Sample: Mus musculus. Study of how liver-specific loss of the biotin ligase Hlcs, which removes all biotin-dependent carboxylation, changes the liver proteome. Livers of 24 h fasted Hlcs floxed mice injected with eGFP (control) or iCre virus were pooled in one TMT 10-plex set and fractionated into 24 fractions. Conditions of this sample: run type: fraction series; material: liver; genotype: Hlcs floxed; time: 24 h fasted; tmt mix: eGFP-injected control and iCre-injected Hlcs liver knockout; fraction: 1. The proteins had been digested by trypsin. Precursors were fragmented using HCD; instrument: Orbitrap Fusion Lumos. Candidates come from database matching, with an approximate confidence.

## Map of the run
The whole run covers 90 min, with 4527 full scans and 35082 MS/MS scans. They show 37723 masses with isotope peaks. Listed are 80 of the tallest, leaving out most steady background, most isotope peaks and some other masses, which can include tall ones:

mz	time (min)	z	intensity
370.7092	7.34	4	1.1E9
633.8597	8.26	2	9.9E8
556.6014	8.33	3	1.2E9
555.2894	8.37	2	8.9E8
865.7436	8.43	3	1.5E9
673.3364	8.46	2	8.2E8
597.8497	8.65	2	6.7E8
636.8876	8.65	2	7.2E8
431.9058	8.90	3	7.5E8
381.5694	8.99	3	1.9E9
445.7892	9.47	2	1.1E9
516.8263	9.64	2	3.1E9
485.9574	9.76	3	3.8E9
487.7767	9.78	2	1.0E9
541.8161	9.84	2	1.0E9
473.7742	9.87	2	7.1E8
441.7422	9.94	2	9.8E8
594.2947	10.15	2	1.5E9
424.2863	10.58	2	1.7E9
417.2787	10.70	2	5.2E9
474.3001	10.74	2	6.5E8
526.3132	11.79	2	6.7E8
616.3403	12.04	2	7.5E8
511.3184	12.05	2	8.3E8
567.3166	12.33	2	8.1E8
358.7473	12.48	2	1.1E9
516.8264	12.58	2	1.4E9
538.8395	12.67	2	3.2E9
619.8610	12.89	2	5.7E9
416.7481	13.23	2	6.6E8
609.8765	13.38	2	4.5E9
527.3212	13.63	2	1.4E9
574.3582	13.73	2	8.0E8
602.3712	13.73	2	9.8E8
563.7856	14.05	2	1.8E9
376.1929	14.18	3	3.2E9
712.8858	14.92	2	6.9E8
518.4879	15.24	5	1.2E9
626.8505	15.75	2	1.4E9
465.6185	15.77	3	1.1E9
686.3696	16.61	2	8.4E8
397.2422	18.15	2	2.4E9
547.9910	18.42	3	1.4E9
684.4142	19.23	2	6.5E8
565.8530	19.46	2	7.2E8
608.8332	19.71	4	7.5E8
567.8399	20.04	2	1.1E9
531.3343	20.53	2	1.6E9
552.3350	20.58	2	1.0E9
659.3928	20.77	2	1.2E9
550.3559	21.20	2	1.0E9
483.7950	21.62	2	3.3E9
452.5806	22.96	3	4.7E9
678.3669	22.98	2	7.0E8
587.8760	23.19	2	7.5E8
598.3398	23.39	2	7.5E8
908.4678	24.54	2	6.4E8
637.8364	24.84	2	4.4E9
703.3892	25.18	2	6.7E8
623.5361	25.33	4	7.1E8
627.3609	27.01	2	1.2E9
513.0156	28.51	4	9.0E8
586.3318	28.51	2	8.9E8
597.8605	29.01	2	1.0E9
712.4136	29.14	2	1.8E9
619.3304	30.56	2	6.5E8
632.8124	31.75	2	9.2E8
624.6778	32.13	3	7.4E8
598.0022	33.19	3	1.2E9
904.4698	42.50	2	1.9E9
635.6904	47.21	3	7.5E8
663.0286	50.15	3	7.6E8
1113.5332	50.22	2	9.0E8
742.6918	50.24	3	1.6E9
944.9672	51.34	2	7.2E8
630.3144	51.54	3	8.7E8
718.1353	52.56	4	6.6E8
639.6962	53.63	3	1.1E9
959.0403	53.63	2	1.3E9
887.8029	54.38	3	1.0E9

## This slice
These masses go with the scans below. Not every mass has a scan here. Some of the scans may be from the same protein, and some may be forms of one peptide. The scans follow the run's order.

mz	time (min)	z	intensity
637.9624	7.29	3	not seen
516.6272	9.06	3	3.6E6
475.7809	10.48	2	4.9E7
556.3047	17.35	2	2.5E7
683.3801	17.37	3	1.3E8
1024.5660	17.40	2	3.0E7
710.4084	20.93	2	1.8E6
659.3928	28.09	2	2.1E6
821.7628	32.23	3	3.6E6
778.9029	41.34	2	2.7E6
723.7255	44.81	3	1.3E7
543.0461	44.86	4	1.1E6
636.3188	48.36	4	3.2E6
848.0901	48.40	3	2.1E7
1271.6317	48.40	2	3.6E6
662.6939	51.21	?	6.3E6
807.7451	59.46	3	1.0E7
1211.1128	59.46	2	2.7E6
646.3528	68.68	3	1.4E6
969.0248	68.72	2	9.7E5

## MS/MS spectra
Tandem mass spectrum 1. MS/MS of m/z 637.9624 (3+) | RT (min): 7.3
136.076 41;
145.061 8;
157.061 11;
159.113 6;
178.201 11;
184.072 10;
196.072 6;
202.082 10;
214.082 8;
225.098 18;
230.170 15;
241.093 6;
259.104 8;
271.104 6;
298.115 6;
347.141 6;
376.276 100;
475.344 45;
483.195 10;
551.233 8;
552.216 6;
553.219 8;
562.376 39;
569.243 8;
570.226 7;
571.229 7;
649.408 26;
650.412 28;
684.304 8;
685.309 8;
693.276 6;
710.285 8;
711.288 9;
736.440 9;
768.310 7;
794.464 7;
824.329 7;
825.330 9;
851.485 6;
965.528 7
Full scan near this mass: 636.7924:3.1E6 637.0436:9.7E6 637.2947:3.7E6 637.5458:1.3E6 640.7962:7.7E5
Best hit: none found

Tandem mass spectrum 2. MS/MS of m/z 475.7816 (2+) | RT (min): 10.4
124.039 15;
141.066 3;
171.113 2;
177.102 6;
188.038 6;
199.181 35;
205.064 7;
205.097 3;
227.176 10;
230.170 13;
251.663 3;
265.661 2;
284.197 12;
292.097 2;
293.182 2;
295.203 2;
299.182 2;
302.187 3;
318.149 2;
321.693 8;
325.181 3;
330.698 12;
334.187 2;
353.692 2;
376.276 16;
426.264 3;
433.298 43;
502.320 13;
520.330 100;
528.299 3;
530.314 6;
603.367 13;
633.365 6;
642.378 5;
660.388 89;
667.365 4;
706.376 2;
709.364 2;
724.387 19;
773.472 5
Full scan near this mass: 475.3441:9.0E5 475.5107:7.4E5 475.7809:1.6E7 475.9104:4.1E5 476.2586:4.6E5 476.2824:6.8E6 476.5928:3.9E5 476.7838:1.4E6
Best hit: LLGM(+15.99)SGK(+229.16) - very high, 99%
What each peak is: 171.113 (internal LG), 199.181 (a2), 205.064 (internal GM(+15.99)), 227.176 (b2), 230.170 (intact tag), 284.197 (b3), 292.097 (internal GM(+15.99)S), 302.187 (y4-64(2+)), 318.149 (internal LGM(+15.99)), 325.181 (y4-18(2+)), 334.187 (y4(2+)), 353.692 (y5-18(2+)), 376.276 (y1), 433.298 (y2), 502.320 (y3-18), 520.330 (y3), 603.367 (y4-64), 660.388 (y5-64), 667.365 (y4), 706.376 (y5-18), 724.387 (y5), 773.472 (y6-64)

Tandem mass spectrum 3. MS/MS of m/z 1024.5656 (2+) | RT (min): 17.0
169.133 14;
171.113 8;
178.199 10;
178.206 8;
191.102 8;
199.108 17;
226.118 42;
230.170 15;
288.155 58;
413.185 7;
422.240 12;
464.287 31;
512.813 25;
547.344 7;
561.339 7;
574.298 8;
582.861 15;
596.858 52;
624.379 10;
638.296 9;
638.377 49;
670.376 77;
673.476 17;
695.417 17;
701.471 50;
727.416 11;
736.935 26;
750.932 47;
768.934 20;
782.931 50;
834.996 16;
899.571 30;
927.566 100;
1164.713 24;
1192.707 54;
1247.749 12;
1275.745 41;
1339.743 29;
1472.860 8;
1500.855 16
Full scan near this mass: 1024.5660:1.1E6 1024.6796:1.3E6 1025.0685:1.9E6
Best hit: (+229.16)-GGK(+229.16)PEPPAM(+15.99)PQPVPTA - high, 90%
What each peak is: 171.113 (internal PT-28), 191.102 (y2), 199.108 (internal PT), 226.118 (internal PQ), 230.170 (intact tag), 288.155 (y3), 413.185 (internal PPAM(+15.99)), 422.240 (internal PQPV), 596.858 (b8(2+)), 638.296 (internal PPAM(+15.99)PQ), 670.376 (b9(2+)), 673.476 (a3), 701.471 (b3), 782.931 (b11(2+)), 899.571 (a5), 927.566 (b5), 1164.713 (a8), 1192.707 (b8), 1275.745 (b9-64), 1339.743 (b9), 1500.855 (b11-64)

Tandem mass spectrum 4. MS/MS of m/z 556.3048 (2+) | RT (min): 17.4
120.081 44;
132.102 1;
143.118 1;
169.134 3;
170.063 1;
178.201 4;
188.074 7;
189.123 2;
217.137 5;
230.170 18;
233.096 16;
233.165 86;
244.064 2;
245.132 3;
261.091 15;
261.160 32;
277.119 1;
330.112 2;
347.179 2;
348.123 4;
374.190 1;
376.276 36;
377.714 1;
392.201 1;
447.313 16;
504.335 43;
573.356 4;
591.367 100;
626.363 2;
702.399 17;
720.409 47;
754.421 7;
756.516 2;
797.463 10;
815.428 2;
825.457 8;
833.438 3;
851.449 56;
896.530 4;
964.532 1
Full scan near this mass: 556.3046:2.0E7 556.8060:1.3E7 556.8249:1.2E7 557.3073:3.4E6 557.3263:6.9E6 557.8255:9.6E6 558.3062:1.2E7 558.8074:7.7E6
Best hit: FIMESGAK(+229.16) - very high, 99%
What each peak is: 120.081 (Imm-F), 217.137 (internal IM-28), 230.170 (intact tag), 233.096 (internal ME-28), 233.165 (a2), 245.132 (internal IM), 261.091 (internal ME), 261.160 (b2), 330.112 (internal MES-18), 348.123 (internal MES), 374.190 (b3-18), 376.276 (y1), 392.201 (b3), 447.313 (y2), 504.335 (y3), 573.356 (y4-18), 591.367 (y4), 702.399 (y5-18), 720.409 (y5), 833.438 (y6-18), 851.449 (y6), 964.532 (y7)

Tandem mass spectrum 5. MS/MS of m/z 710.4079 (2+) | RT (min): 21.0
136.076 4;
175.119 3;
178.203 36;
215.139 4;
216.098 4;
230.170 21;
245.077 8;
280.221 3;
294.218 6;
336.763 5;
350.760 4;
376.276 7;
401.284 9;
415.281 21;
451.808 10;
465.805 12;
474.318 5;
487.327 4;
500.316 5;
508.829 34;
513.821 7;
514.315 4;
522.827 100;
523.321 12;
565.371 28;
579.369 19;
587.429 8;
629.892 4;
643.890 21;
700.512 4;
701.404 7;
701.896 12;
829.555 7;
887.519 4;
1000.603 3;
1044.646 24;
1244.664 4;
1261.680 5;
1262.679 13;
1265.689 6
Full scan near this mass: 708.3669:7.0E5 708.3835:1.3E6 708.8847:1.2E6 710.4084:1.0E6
Best hit: (+229.16)-K(+229.16)LETNLED - high, 95%
What each peak is: 216.098 (internal TN), 230.170 (intact tag), 245.077 (y2-18), 465.805 (b4(2+)), 513.821 (b5-18(2+)), 514.315 (b5-17(2+)), 522.827 (b5(2+)), 579.369 (b6(2+)), 587.429 (b1), 643.890 (b7(2+)), 700.512 (b2), 701.404 (precursor-18(2+)), 701.896 (precursor-17(2+)), 829.555 (b3), 1044.646 (b5)

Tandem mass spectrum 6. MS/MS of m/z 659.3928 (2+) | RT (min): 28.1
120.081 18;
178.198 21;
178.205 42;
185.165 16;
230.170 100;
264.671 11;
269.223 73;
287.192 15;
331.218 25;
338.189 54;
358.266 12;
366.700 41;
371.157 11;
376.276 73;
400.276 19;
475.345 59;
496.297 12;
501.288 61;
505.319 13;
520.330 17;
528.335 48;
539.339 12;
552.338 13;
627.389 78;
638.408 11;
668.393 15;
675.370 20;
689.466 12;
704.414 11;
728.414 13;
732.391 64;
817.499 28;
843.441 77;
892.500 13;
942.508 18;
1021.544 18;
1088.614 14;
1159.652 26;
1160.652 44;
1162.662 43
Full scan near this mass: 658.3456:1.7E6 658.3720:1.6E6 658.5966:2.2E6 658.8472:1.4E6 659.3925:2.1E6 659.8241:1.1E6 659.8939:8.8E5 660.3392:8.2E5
Best hit: (+229.16)-GVDLNDVK(+229.16) - very high, 99%
What each peak is: 230.170 (intact tag), 287.192 (b1), 358.266 (a2), 376.276 (y1), 475.345 (y2), 501.288 (b3), 704.414 (y4), 728.414 (b5), 817.499 (y5), 843.441 (b6), 942.508 (b7)

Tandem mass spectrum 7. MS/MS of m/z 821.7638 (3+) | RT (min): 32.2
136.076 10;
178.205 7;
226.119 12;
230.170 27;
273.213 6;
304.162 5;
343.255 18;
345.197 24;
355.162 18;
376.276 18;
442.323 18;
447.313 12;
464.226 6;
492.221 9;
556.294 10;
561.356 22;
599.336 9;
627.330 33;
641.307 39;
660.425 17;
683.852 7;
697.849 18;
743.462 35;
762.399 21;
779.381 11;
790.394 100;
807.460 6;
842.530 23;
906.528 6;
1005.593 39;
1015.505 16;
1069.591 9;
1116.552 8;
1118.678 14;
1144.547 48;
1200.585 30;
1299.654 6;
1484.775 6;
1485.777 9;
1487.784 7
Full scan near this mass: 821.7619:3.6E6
Best hit: (+229.16)-DPNAYPQEHLYVM(+15.99)VNAK(+229.16) - very high, 99%
What each peak is: 136.076 (Imm-Y), 226.119 (internal PQ), 230.170 (intact tag), 345.197 (b1), 355.162 (internal PQE), 376.276 (y1), 447.313 (y2), 492.221 (internal PQEH), 556.294 (b3), 561.356 (y3), 599.336 (a4), 627.330 (b4), 641.307 (b9(2+)), 660.425 (y4), 697.849 (b10(2+)), 743.462 (y5-64), 762.399 (a5), 779.381 (b11(2+)), 790.394 (b5), 807.460 (y5), 842.530 (y6-64), 906.528 (y6), 1005.593 (y7-64), 1015.505 (b7), 1069.591 (y7), 1116.552 (a8), 1118.678 (y8-64), 1144.547 (b8)

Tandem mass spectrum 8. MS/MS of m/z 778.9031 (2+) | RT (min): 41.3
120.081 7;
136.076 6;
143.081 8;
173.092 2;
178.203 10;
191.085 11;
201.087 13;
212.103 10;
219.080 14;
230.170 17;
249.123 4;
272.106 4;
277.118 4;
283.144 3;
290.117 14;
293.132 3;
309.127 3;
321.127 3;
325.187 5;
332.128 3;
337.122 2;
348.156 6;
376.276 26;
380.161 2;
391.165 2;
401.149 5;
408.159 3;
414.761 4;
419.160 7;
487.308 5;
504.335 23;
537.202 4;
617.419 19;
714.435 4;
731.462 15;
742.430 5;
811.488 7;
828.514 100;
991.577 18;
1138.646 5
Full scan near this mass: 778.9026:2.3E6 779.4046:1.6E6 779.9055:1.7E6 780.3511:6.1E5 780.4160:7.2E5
Best hit: SMAEFYPNLQK(+229.16) - very high, 99%
What each peak is: 120.081 (Imm-F), 136.076 (Imm-Y), 173.092 (internal AE-28), 191.085 (a2), 201.087 (internal AE), 212.103 (internal PN), 219.080 (b2), 230.170 (intact tag), 249.123 (internal EF-28), 272.106 (b3-18), 277.118 (internal EF), 290.117 (b3), 325.187 (internal PNL), 332.128 (internal MAE), 348.156 (internal AEF), 376.276 (y1), 391.165 (a4), 401.149 (b4-18), 414.761 (y5(2+)), 419.160 (b4), 487.308 (y2-17), 504.335 (y2), 617.419 (y3), 714.435 (y4-17), 731.462 (y4), 811.488 (y5-17), 828.514 (y5), 991.577 (y6), 1138.646 (y7)

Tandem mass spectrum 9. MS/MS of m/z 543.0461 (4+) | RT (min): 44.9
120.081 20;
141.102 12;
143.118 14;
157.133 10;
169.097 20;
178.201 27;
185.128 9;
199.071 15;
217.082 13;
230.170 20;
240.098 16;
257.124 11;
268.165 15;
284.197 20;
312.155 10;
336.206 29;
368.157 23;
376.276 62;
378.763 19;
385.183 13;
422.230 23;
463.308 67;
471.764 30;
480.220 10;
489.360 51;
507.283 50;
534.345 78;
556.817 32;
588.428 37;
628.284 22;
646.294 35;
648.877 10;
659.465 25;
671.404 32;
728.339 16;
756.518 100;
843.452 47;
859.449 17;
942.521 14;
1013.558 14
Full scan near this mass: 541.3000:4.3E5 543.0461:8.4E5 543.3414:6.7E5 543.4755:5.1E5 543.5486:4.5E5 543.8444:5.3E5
Best hit: QQQFNVQALVAVGDHASK(+229.16) - very high, 99%
What each peak is: 120.081 (Imm-F), 157.133 (internal AL-28), 185.128 (internal AL), 230.170 (intact tag), 240.098 (b2-17), 257.124 (b2), 284.197 (internal ALV), 336.206 (y4(2+)), 368.157 (b3-17), 376.276 (y1), 385.183 (b3), 422.230 (y6(2+)), 463.308 (y2), 471.764 (y7(2+)), 507.283 (y8(2+)), 534.345 (y3), 556.817 (y9(2+)), 628.284 (b5-18), 646.294 (b5), 648.877 (y11(2+)), 671.404 (y4), 728.339 (b6-17), 843.452 (y6), 942.521 (y7), 1013.558 (y8)

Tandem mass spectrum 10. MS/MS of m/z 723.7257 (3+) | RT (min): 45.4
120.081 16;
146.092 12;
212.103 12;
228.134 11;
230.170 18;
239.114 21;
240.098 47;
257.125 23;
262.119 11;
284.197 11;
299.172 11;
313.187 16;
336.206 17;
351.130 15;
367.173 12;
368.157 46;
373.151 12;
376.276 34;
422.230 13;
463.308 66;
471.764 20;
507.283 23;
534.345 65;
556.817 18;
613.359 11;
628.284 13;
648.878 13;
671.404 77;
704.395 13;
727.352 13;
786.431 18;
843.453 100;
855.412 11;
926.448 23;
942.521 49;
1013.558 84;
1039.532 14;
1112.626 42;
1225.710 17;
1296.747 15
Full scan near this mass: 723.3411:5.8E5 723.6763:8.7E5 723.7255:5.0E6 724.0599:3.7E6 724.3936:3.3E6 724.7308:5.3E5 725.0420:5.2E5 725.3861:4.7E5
Same neutral mass as scan 9, in a different charge state and at about the same time. Shared peaks include that scan's y6, y6(2+), y7, y7(2+), y8, y8(2+), y9(2+) and y11(2+).
Best hit: QQQFNVQALVAVGDHASK(+229.16) - very high, 99%
What each peak is: 120.081 (Imm-F), 228.134 (internal VQ), 230.170 (intact tag), 239.114 (b2-18), 240.098 (b2-17), 257.125 (b2), 262.119 (internal FN), 284.197 (internal ALV), 299.172 (internal VQA), 313.187 (internal QAL), 336.206 (y4(2+)), 367.173 (b3-18), 368.157 (b3-17), 376.276 (y1), 422.230 (y6(2+)), 463.308 (y2), 471.764 (y7(2+)), 507.283 (y8(2+)), 534.345 (y3), 556.817 (y9(2+)), 613.359 (y10(2+)), 628.284 (b5-18), 648.878 (y11(2+)), 671.404 (y4), 704.395 (y12-17(2+)), 727.352 (b6-18), 786.431 (y5), 843.453 (y6), 855.412 (b7-18), 926.448 (b8-18), 942.521 (y7), 1013.558 (y8), 1039.532 (b9-18), 1112.626 (y9), 1225.710 (y10), 1296.747 (y11)

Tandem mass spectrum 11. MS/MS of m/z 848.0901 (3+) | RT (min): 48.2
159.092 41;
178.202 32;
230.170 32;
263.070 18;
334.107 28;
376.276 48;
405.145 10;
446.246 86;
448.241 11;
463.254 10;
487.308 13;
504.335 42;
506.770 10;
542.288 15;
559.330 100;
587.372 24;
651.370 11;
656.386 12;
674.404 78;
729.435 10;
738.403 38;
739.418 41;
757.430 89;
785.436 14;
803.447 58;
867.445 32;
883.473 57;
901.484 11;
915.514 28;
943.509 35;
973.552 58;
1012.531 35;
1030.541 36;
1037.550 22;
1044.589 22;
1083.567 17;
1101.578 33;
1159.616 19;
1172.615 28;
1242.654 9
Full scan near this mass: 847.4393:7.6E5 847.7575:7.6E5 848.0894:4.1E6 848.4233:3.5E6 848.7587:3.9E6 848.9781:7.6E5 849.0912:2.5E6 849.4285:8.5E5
Best hit: (+229.16)-TDLPTWSAAM(+15.99)DAGLESM(+15.99)QK(+229.16) - very high, 99%
What each peak is: 159.092 (Imm-W), 230.170 (intact tag), 263.070 (internal M(+15.99)D), 334.107 (internal AM(+15.99)D), 376.276 (y1), 405.145 (internal AAM(+15.99)D), 446.246 (b2), 487.308 (y2-17), 504.335 (y2), 559.330 (b3), 587.372 (y3-64), 651.370 (y3), 656.386 (b4), 674.404 (y4-64), 729.435 (a5), 738.403 (y4), 739.418 (b5-18), 757.430 (b5), 803.447 (y5-64), 867.445 (y5), 915.514 (a6), 943.509 (b6), 973.552 (y7-64), 1012.531 (b7-18), 1030.541 (b7), 1037.550 (y7), 1044.589 (y8-64), 1083.567 (b8-18), 1101.578 (b8), 1159.616 (y9-64), 1172.615 (b9)

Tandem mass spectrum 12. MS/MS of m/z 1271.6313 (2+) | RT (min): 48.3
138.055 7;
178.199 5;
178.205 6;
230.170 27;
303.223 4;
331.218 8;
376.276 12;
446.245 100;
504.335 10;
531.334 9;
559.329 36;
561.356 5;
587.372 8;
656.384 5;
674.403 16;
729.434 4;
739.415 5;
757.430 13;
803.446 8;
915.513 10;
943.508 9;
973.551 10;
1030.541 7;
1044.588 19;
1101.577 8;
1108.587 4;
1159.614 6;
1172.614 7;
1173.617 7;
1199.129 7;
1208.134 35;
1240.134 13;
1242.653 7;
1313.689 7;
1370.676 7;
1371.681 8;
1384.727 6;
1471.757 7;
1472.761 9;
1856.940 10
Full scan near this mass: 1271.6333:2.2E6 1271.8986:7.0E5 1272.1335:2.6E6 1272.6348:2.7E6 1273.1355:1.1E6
The same neutral mass as scan 11, in a different charge state and at about the same time. The peaks in common include that scan's b4, b5, b6, b7, b8, b9, y1 and y2.
Best hit: (+229.16)-TDLPTWSAAM(+15.99)DAGLESM(+15.99)QK(+229.16) - very high, 99%
What each peak is: 230.170 (intact tag), 303.223 (a1), 331.218 (b1), 376.276 (y1), 446.245 (b2), 504.335 (y2), 531.334 (a3), 559.329 (b3), 587.372 (y3-64), 656.384 (b4), 674.403 (y4-64), 729.434 (a5), 739.415 (b5-18), 757.430 (b5), 803.446 (y5-64), 915.513 (a6), 943.508 (b6), 973.551 (y7-64), 1030.541 (b7), 1044.588 (y8-64), 1101.577 (b8), 1108.587 (y8), 1159.614 (y9-64), 1172.614 (b9), 1173.617 (b9+i), 1370.676 (b11-64), 1371.681 (b11-64+i)

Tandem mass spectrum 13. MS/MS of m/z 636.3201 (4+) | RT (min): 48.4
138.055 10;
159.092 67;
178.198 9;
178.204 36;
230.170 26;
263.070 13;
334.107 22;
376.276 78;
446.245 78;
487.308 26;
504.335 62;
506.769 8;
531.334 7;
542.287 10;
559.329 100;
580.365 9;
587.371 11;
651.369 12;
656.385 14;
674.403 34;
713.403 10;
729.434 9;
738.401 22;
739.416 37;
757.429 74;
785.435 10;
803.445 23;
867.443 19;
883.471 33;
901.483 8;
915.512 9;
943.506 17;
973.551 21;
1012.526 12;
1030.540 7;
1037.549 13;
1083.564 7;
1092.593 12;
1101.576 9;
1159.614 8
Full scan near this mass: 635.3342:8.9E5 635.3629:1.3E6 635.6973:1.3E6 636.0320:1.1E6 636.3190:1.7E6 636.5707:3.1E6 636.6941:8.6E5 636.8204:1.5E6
Same neutral mass as scan 11, in a different charge state and at about the same time. The peaks in common include scan 11's b7, b8, y1, y2, y3, y4, y5 and y7.
Best hit: (+229.16)-TDLPTWSAAM(+15.99)DAGLESM(+15.99)QK(+229.16) - very high, 99%
What each peak is: 159.092 (Imm-W), 230.170 (intact tag), 263.070 (internal M(+15.99)D), 334.107 (internal AM(+15.99)D), 376.276 (y1), 446.245 (b2), 487.308 (y2-17), 504.335 (y2), 531.334 (a3), 559.329 (b3), 587.371 (y3-64), 651.369 (y3), 656.385 (b4), 674.403 (y4-64), 729.434 (a5), 738.401 (y4), 739.416 (b5-18), 757.429 (b5), 803.445 (y5-64), 867.443 (y5), 915.512 (a6), 943.506 (b6), 973.551 (y7-64), 1012.526 (b7-18), 1030.540 (b7), 1037.549 (y7), 1083.564 (b8-18), 1101.576 (b8), 1159.614 (y9-64)

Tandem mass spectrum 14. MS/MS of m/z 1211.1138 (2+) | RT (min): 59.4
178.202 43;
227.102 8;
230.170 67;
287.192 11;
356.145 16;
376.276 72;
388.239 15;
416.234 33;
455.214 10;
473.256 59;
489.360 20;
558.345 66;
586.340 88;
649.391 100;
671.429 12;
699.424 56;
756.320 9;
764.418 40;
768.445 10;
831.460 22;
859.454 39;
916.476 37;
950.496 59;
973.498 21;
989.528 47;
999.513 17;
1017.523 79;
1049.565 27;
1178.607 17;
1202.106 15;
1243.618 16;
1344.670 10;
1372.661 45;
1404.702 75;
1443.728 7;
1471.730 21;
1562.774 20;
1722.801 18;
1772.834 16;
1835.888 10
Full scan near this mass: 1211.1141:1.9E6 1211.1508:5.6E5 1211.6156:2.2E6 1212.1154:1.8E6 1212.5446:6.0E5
Best hit: (+229.16)-GEGILC(+57.02)GTPEEVWDC(+57.02)IK(+229.16) - very high, 99%
What each peak is: 227.102 (internal PE), 230.170 (intact tag), 287.192 (b1), 356.145 (internal PEE), 376.276 (y1), 388.239 (a2), 416.234 (b2), 455.214 (internal PEEV), 473.256 (b3), 489.360 (y2), 558.345 (a4), 586.340 (b4), 649.391 (y3), 671.429 (a5), 699.424 (b5), 756.320 (internal PEEVWD), 764.418 (y4), 831.460 (a6), 859.454 (b6), 916.476 (b7), 950.496 (y5), 989.528 (a8), 999.513 (b8-18), 1017.523 (b8), 1049.565 (y6), 1178.607 (y7), 1202.106 (precursor-18(2+)), 1243.618 (b10), 1344.670 (a11), 1372.661 (b11), 1404.702 (y9), 1443.728 (a12), 1471.730 (b12), 1562.774 (y11), 1722.801 (y12), 1772.834 (b14), 1835.888 (y13)

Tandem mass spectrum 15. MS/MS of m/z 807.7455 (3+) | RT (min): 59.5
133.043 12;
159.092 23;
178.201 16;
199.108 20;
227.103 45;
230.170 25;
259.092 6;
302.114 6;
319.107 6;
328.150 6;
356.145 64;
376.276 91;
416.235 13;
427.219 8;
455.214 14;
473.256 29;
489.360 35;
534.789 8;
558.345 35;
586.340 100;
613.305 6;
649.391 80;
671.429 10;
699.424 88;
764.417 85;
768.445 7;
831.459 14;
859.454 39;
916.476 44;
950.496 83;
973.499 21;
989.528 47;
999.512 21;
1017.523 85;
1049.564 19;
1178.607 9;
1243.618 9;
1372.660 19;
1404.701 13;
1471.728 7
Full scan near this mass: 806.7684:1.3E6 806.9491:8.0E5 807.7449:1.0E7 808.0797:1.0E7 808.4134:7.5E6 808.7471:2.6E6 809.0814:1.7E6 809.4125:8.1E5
Same neutral mass as scan 14, at another charge and at about the same time. The peaks in common include scan 14's y1, y2, y3, y4, y5, y6, y7 and y9.
Best hit: (+229.16)-GEGILC(+57.02)GTPEEVWDC(+57.02)IK(+229.16) - very high, 99%
What each peak is: 133.043 (Imm-C(cam)), 159.092 (Imm-W), 199.108 (internal TP), 227.103 (internal PE), 230.170 (intact tag), 259.092 (internal EE), 302.114 (internal WD), 319.107 (internal C(+57.02)GT), 328.150 (internal TPE), 356.145 (internal PEE), 376.276 (y1), 416.235 (b2), 455.214 (internal PEEV), 473.256 (b3), 489.360 (y2), 558.345 (a4), 586.340 (b4), 649.391 (y3), 671.429 (a5), 699.424 (b5), 764.417 (y4), 831.459 (a6), 859.454 (b6), 916.476 (b7), 950.496 (y5), 989.528 (a8), 999.512 (b8-18), 1017.523 (b8), 1049.564 (y6), 1178.607 (y7), 1243.618 (b10), 1372.660 (b11), 1404.701 (y9), 1471.728 (b12)

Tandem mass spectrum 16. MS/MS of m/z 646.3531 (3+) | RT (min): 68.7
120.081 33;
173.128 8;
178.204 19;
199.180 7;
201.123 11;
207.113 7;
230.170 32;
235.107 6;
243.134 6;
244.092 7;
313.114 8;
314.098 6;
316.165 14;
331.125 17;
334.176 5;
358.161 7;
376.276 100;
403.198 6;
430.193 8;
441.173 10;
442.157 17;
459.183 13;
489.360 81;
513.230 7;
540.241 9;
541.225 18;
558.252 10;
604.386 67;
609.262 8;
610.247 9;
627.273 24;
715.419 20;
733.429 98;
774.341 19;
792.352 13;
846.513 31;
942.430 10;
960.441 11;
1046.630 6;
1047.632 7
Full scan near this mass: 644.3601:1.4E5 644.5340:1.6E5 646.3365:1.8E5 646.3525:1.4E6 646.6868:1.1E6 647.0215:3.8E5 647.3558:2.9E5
Best hit: QSDQVSFVSLIEDLK(+229.16) - very high, 99%
What each peak is: 120.081 (Imm-F), 173.128 (internal SL-28), 201.123 (internal SL), 207.113 (internal SF-28), 230.170 (intact tag), 235.107 (internal SF), 243.134 (internal IE), 244.092 (internal DQ), 313.114 (b3-18), 314.098 (b3-17), 316.165 (internal VSF-18), 331.125 (b3), 334.176 (internal VSF), 358.161 (internal IED), 376.276 (y1), 430.193 (internal SDQV), 441.173 (b4-18), 442.157 (b4-17), 459.183 (b4), 489.360 (y2), 540.241 (b5-18), 541.225 (b5-17), 558.252 (b5), 604.386 (y3), 627.273 (b6-18), 715.419 (y4-18), 733.429 (y4), 774.341 (b7-18), 792.352 (b7), 846.513 (y5), 960.441 (b9-18), 1046.630 (y7), 1047.632 (y7+i)

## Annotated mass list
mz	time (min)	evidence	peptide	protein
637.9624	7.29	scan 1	unlabelled	-
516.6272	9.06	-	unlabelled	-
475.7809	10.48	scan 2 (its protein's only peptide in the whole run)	LLGM(+15.99)SGK(+229.16)	Npm1 (rests on one peptide)
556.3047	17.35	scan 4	FIMESGAK(+229.16)	Rps3
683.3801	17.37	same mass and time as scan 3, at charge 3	(+229.16)-GGK(+229.16)PEPPAM(+15.99)PQPVPTA	Rps3
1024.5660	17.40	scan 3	(+229.16)-GGK(+229.16)PEPPAM(+15.99)PQPVPTA	Rps3
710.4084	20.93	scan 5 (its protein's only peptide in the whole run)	(+229.16)-K(+229.16)LETNLED	Glt1d1 (rests on one peptide)
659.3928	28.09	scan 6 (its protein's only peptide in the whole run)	(+229.16)-GVDLNDVK(+229.16)	C9 (rests on one peptide)
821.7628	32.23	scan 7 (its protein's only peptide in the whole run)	(+229.16)-DPNAYPQEHLYVM(+15.99)VNAK(+229.16)	Clns1a (rests on one peptide)
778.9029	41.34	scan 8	SMAEFYPNLQK(+229.16)	Stard5
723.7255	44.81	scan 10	QQQFNVQALVAVGDHASK(+229.16)	Dars1
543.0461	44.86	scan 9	QQQFNVQALVAVGDHASK(+229.16)	Dars1
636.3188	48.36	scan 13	(+229.16)-TDLPTWSAAM(+15.99)DAGLESM(+15.99)QK(+229.16)	Tkfc
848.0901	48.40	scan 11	(+229.16)-TDLPTWSAAM(+15.99)DAGLESM(+15.99)QK(+229.16)	Tkfc
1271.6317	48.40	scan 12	(+229.16)-TDLPTWSAAM(+15.99)DAGLESM(+15.99)QK(+229.16)	Tkfc
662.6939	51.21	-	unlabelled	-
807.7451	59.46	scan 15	(+229.16)-GEGILC(+57.02)GTPEEVWDC(+57.02)IK(+229.16)	Stard5
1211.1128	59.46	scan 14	(+229.16)-GEGILC(+57.02)GTPEEVWDC(+57.02)IK(+229.16)	Stard5
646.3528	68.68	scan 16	QSDQVSFVSLIEDLK(+229.16)	Ktn1
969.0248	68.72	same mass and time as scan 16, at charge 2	QSDQVSFVSLIEDLK(+229.16)	Ktn1

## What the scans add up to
- Scans 3 and 4: 2 peptides of Small ribosomal subunit protein uS3 (Rps3, P62908). These scans cover residues 125-132 and 228-243 of its 243 residues.
- Scans 8, 14 and 15: 2 peptides of StAR-related lipid transfer protein 5 (Stard5, Q9EPQ7). These scans cover residues 53-69 and 196-206 of its 213 residues.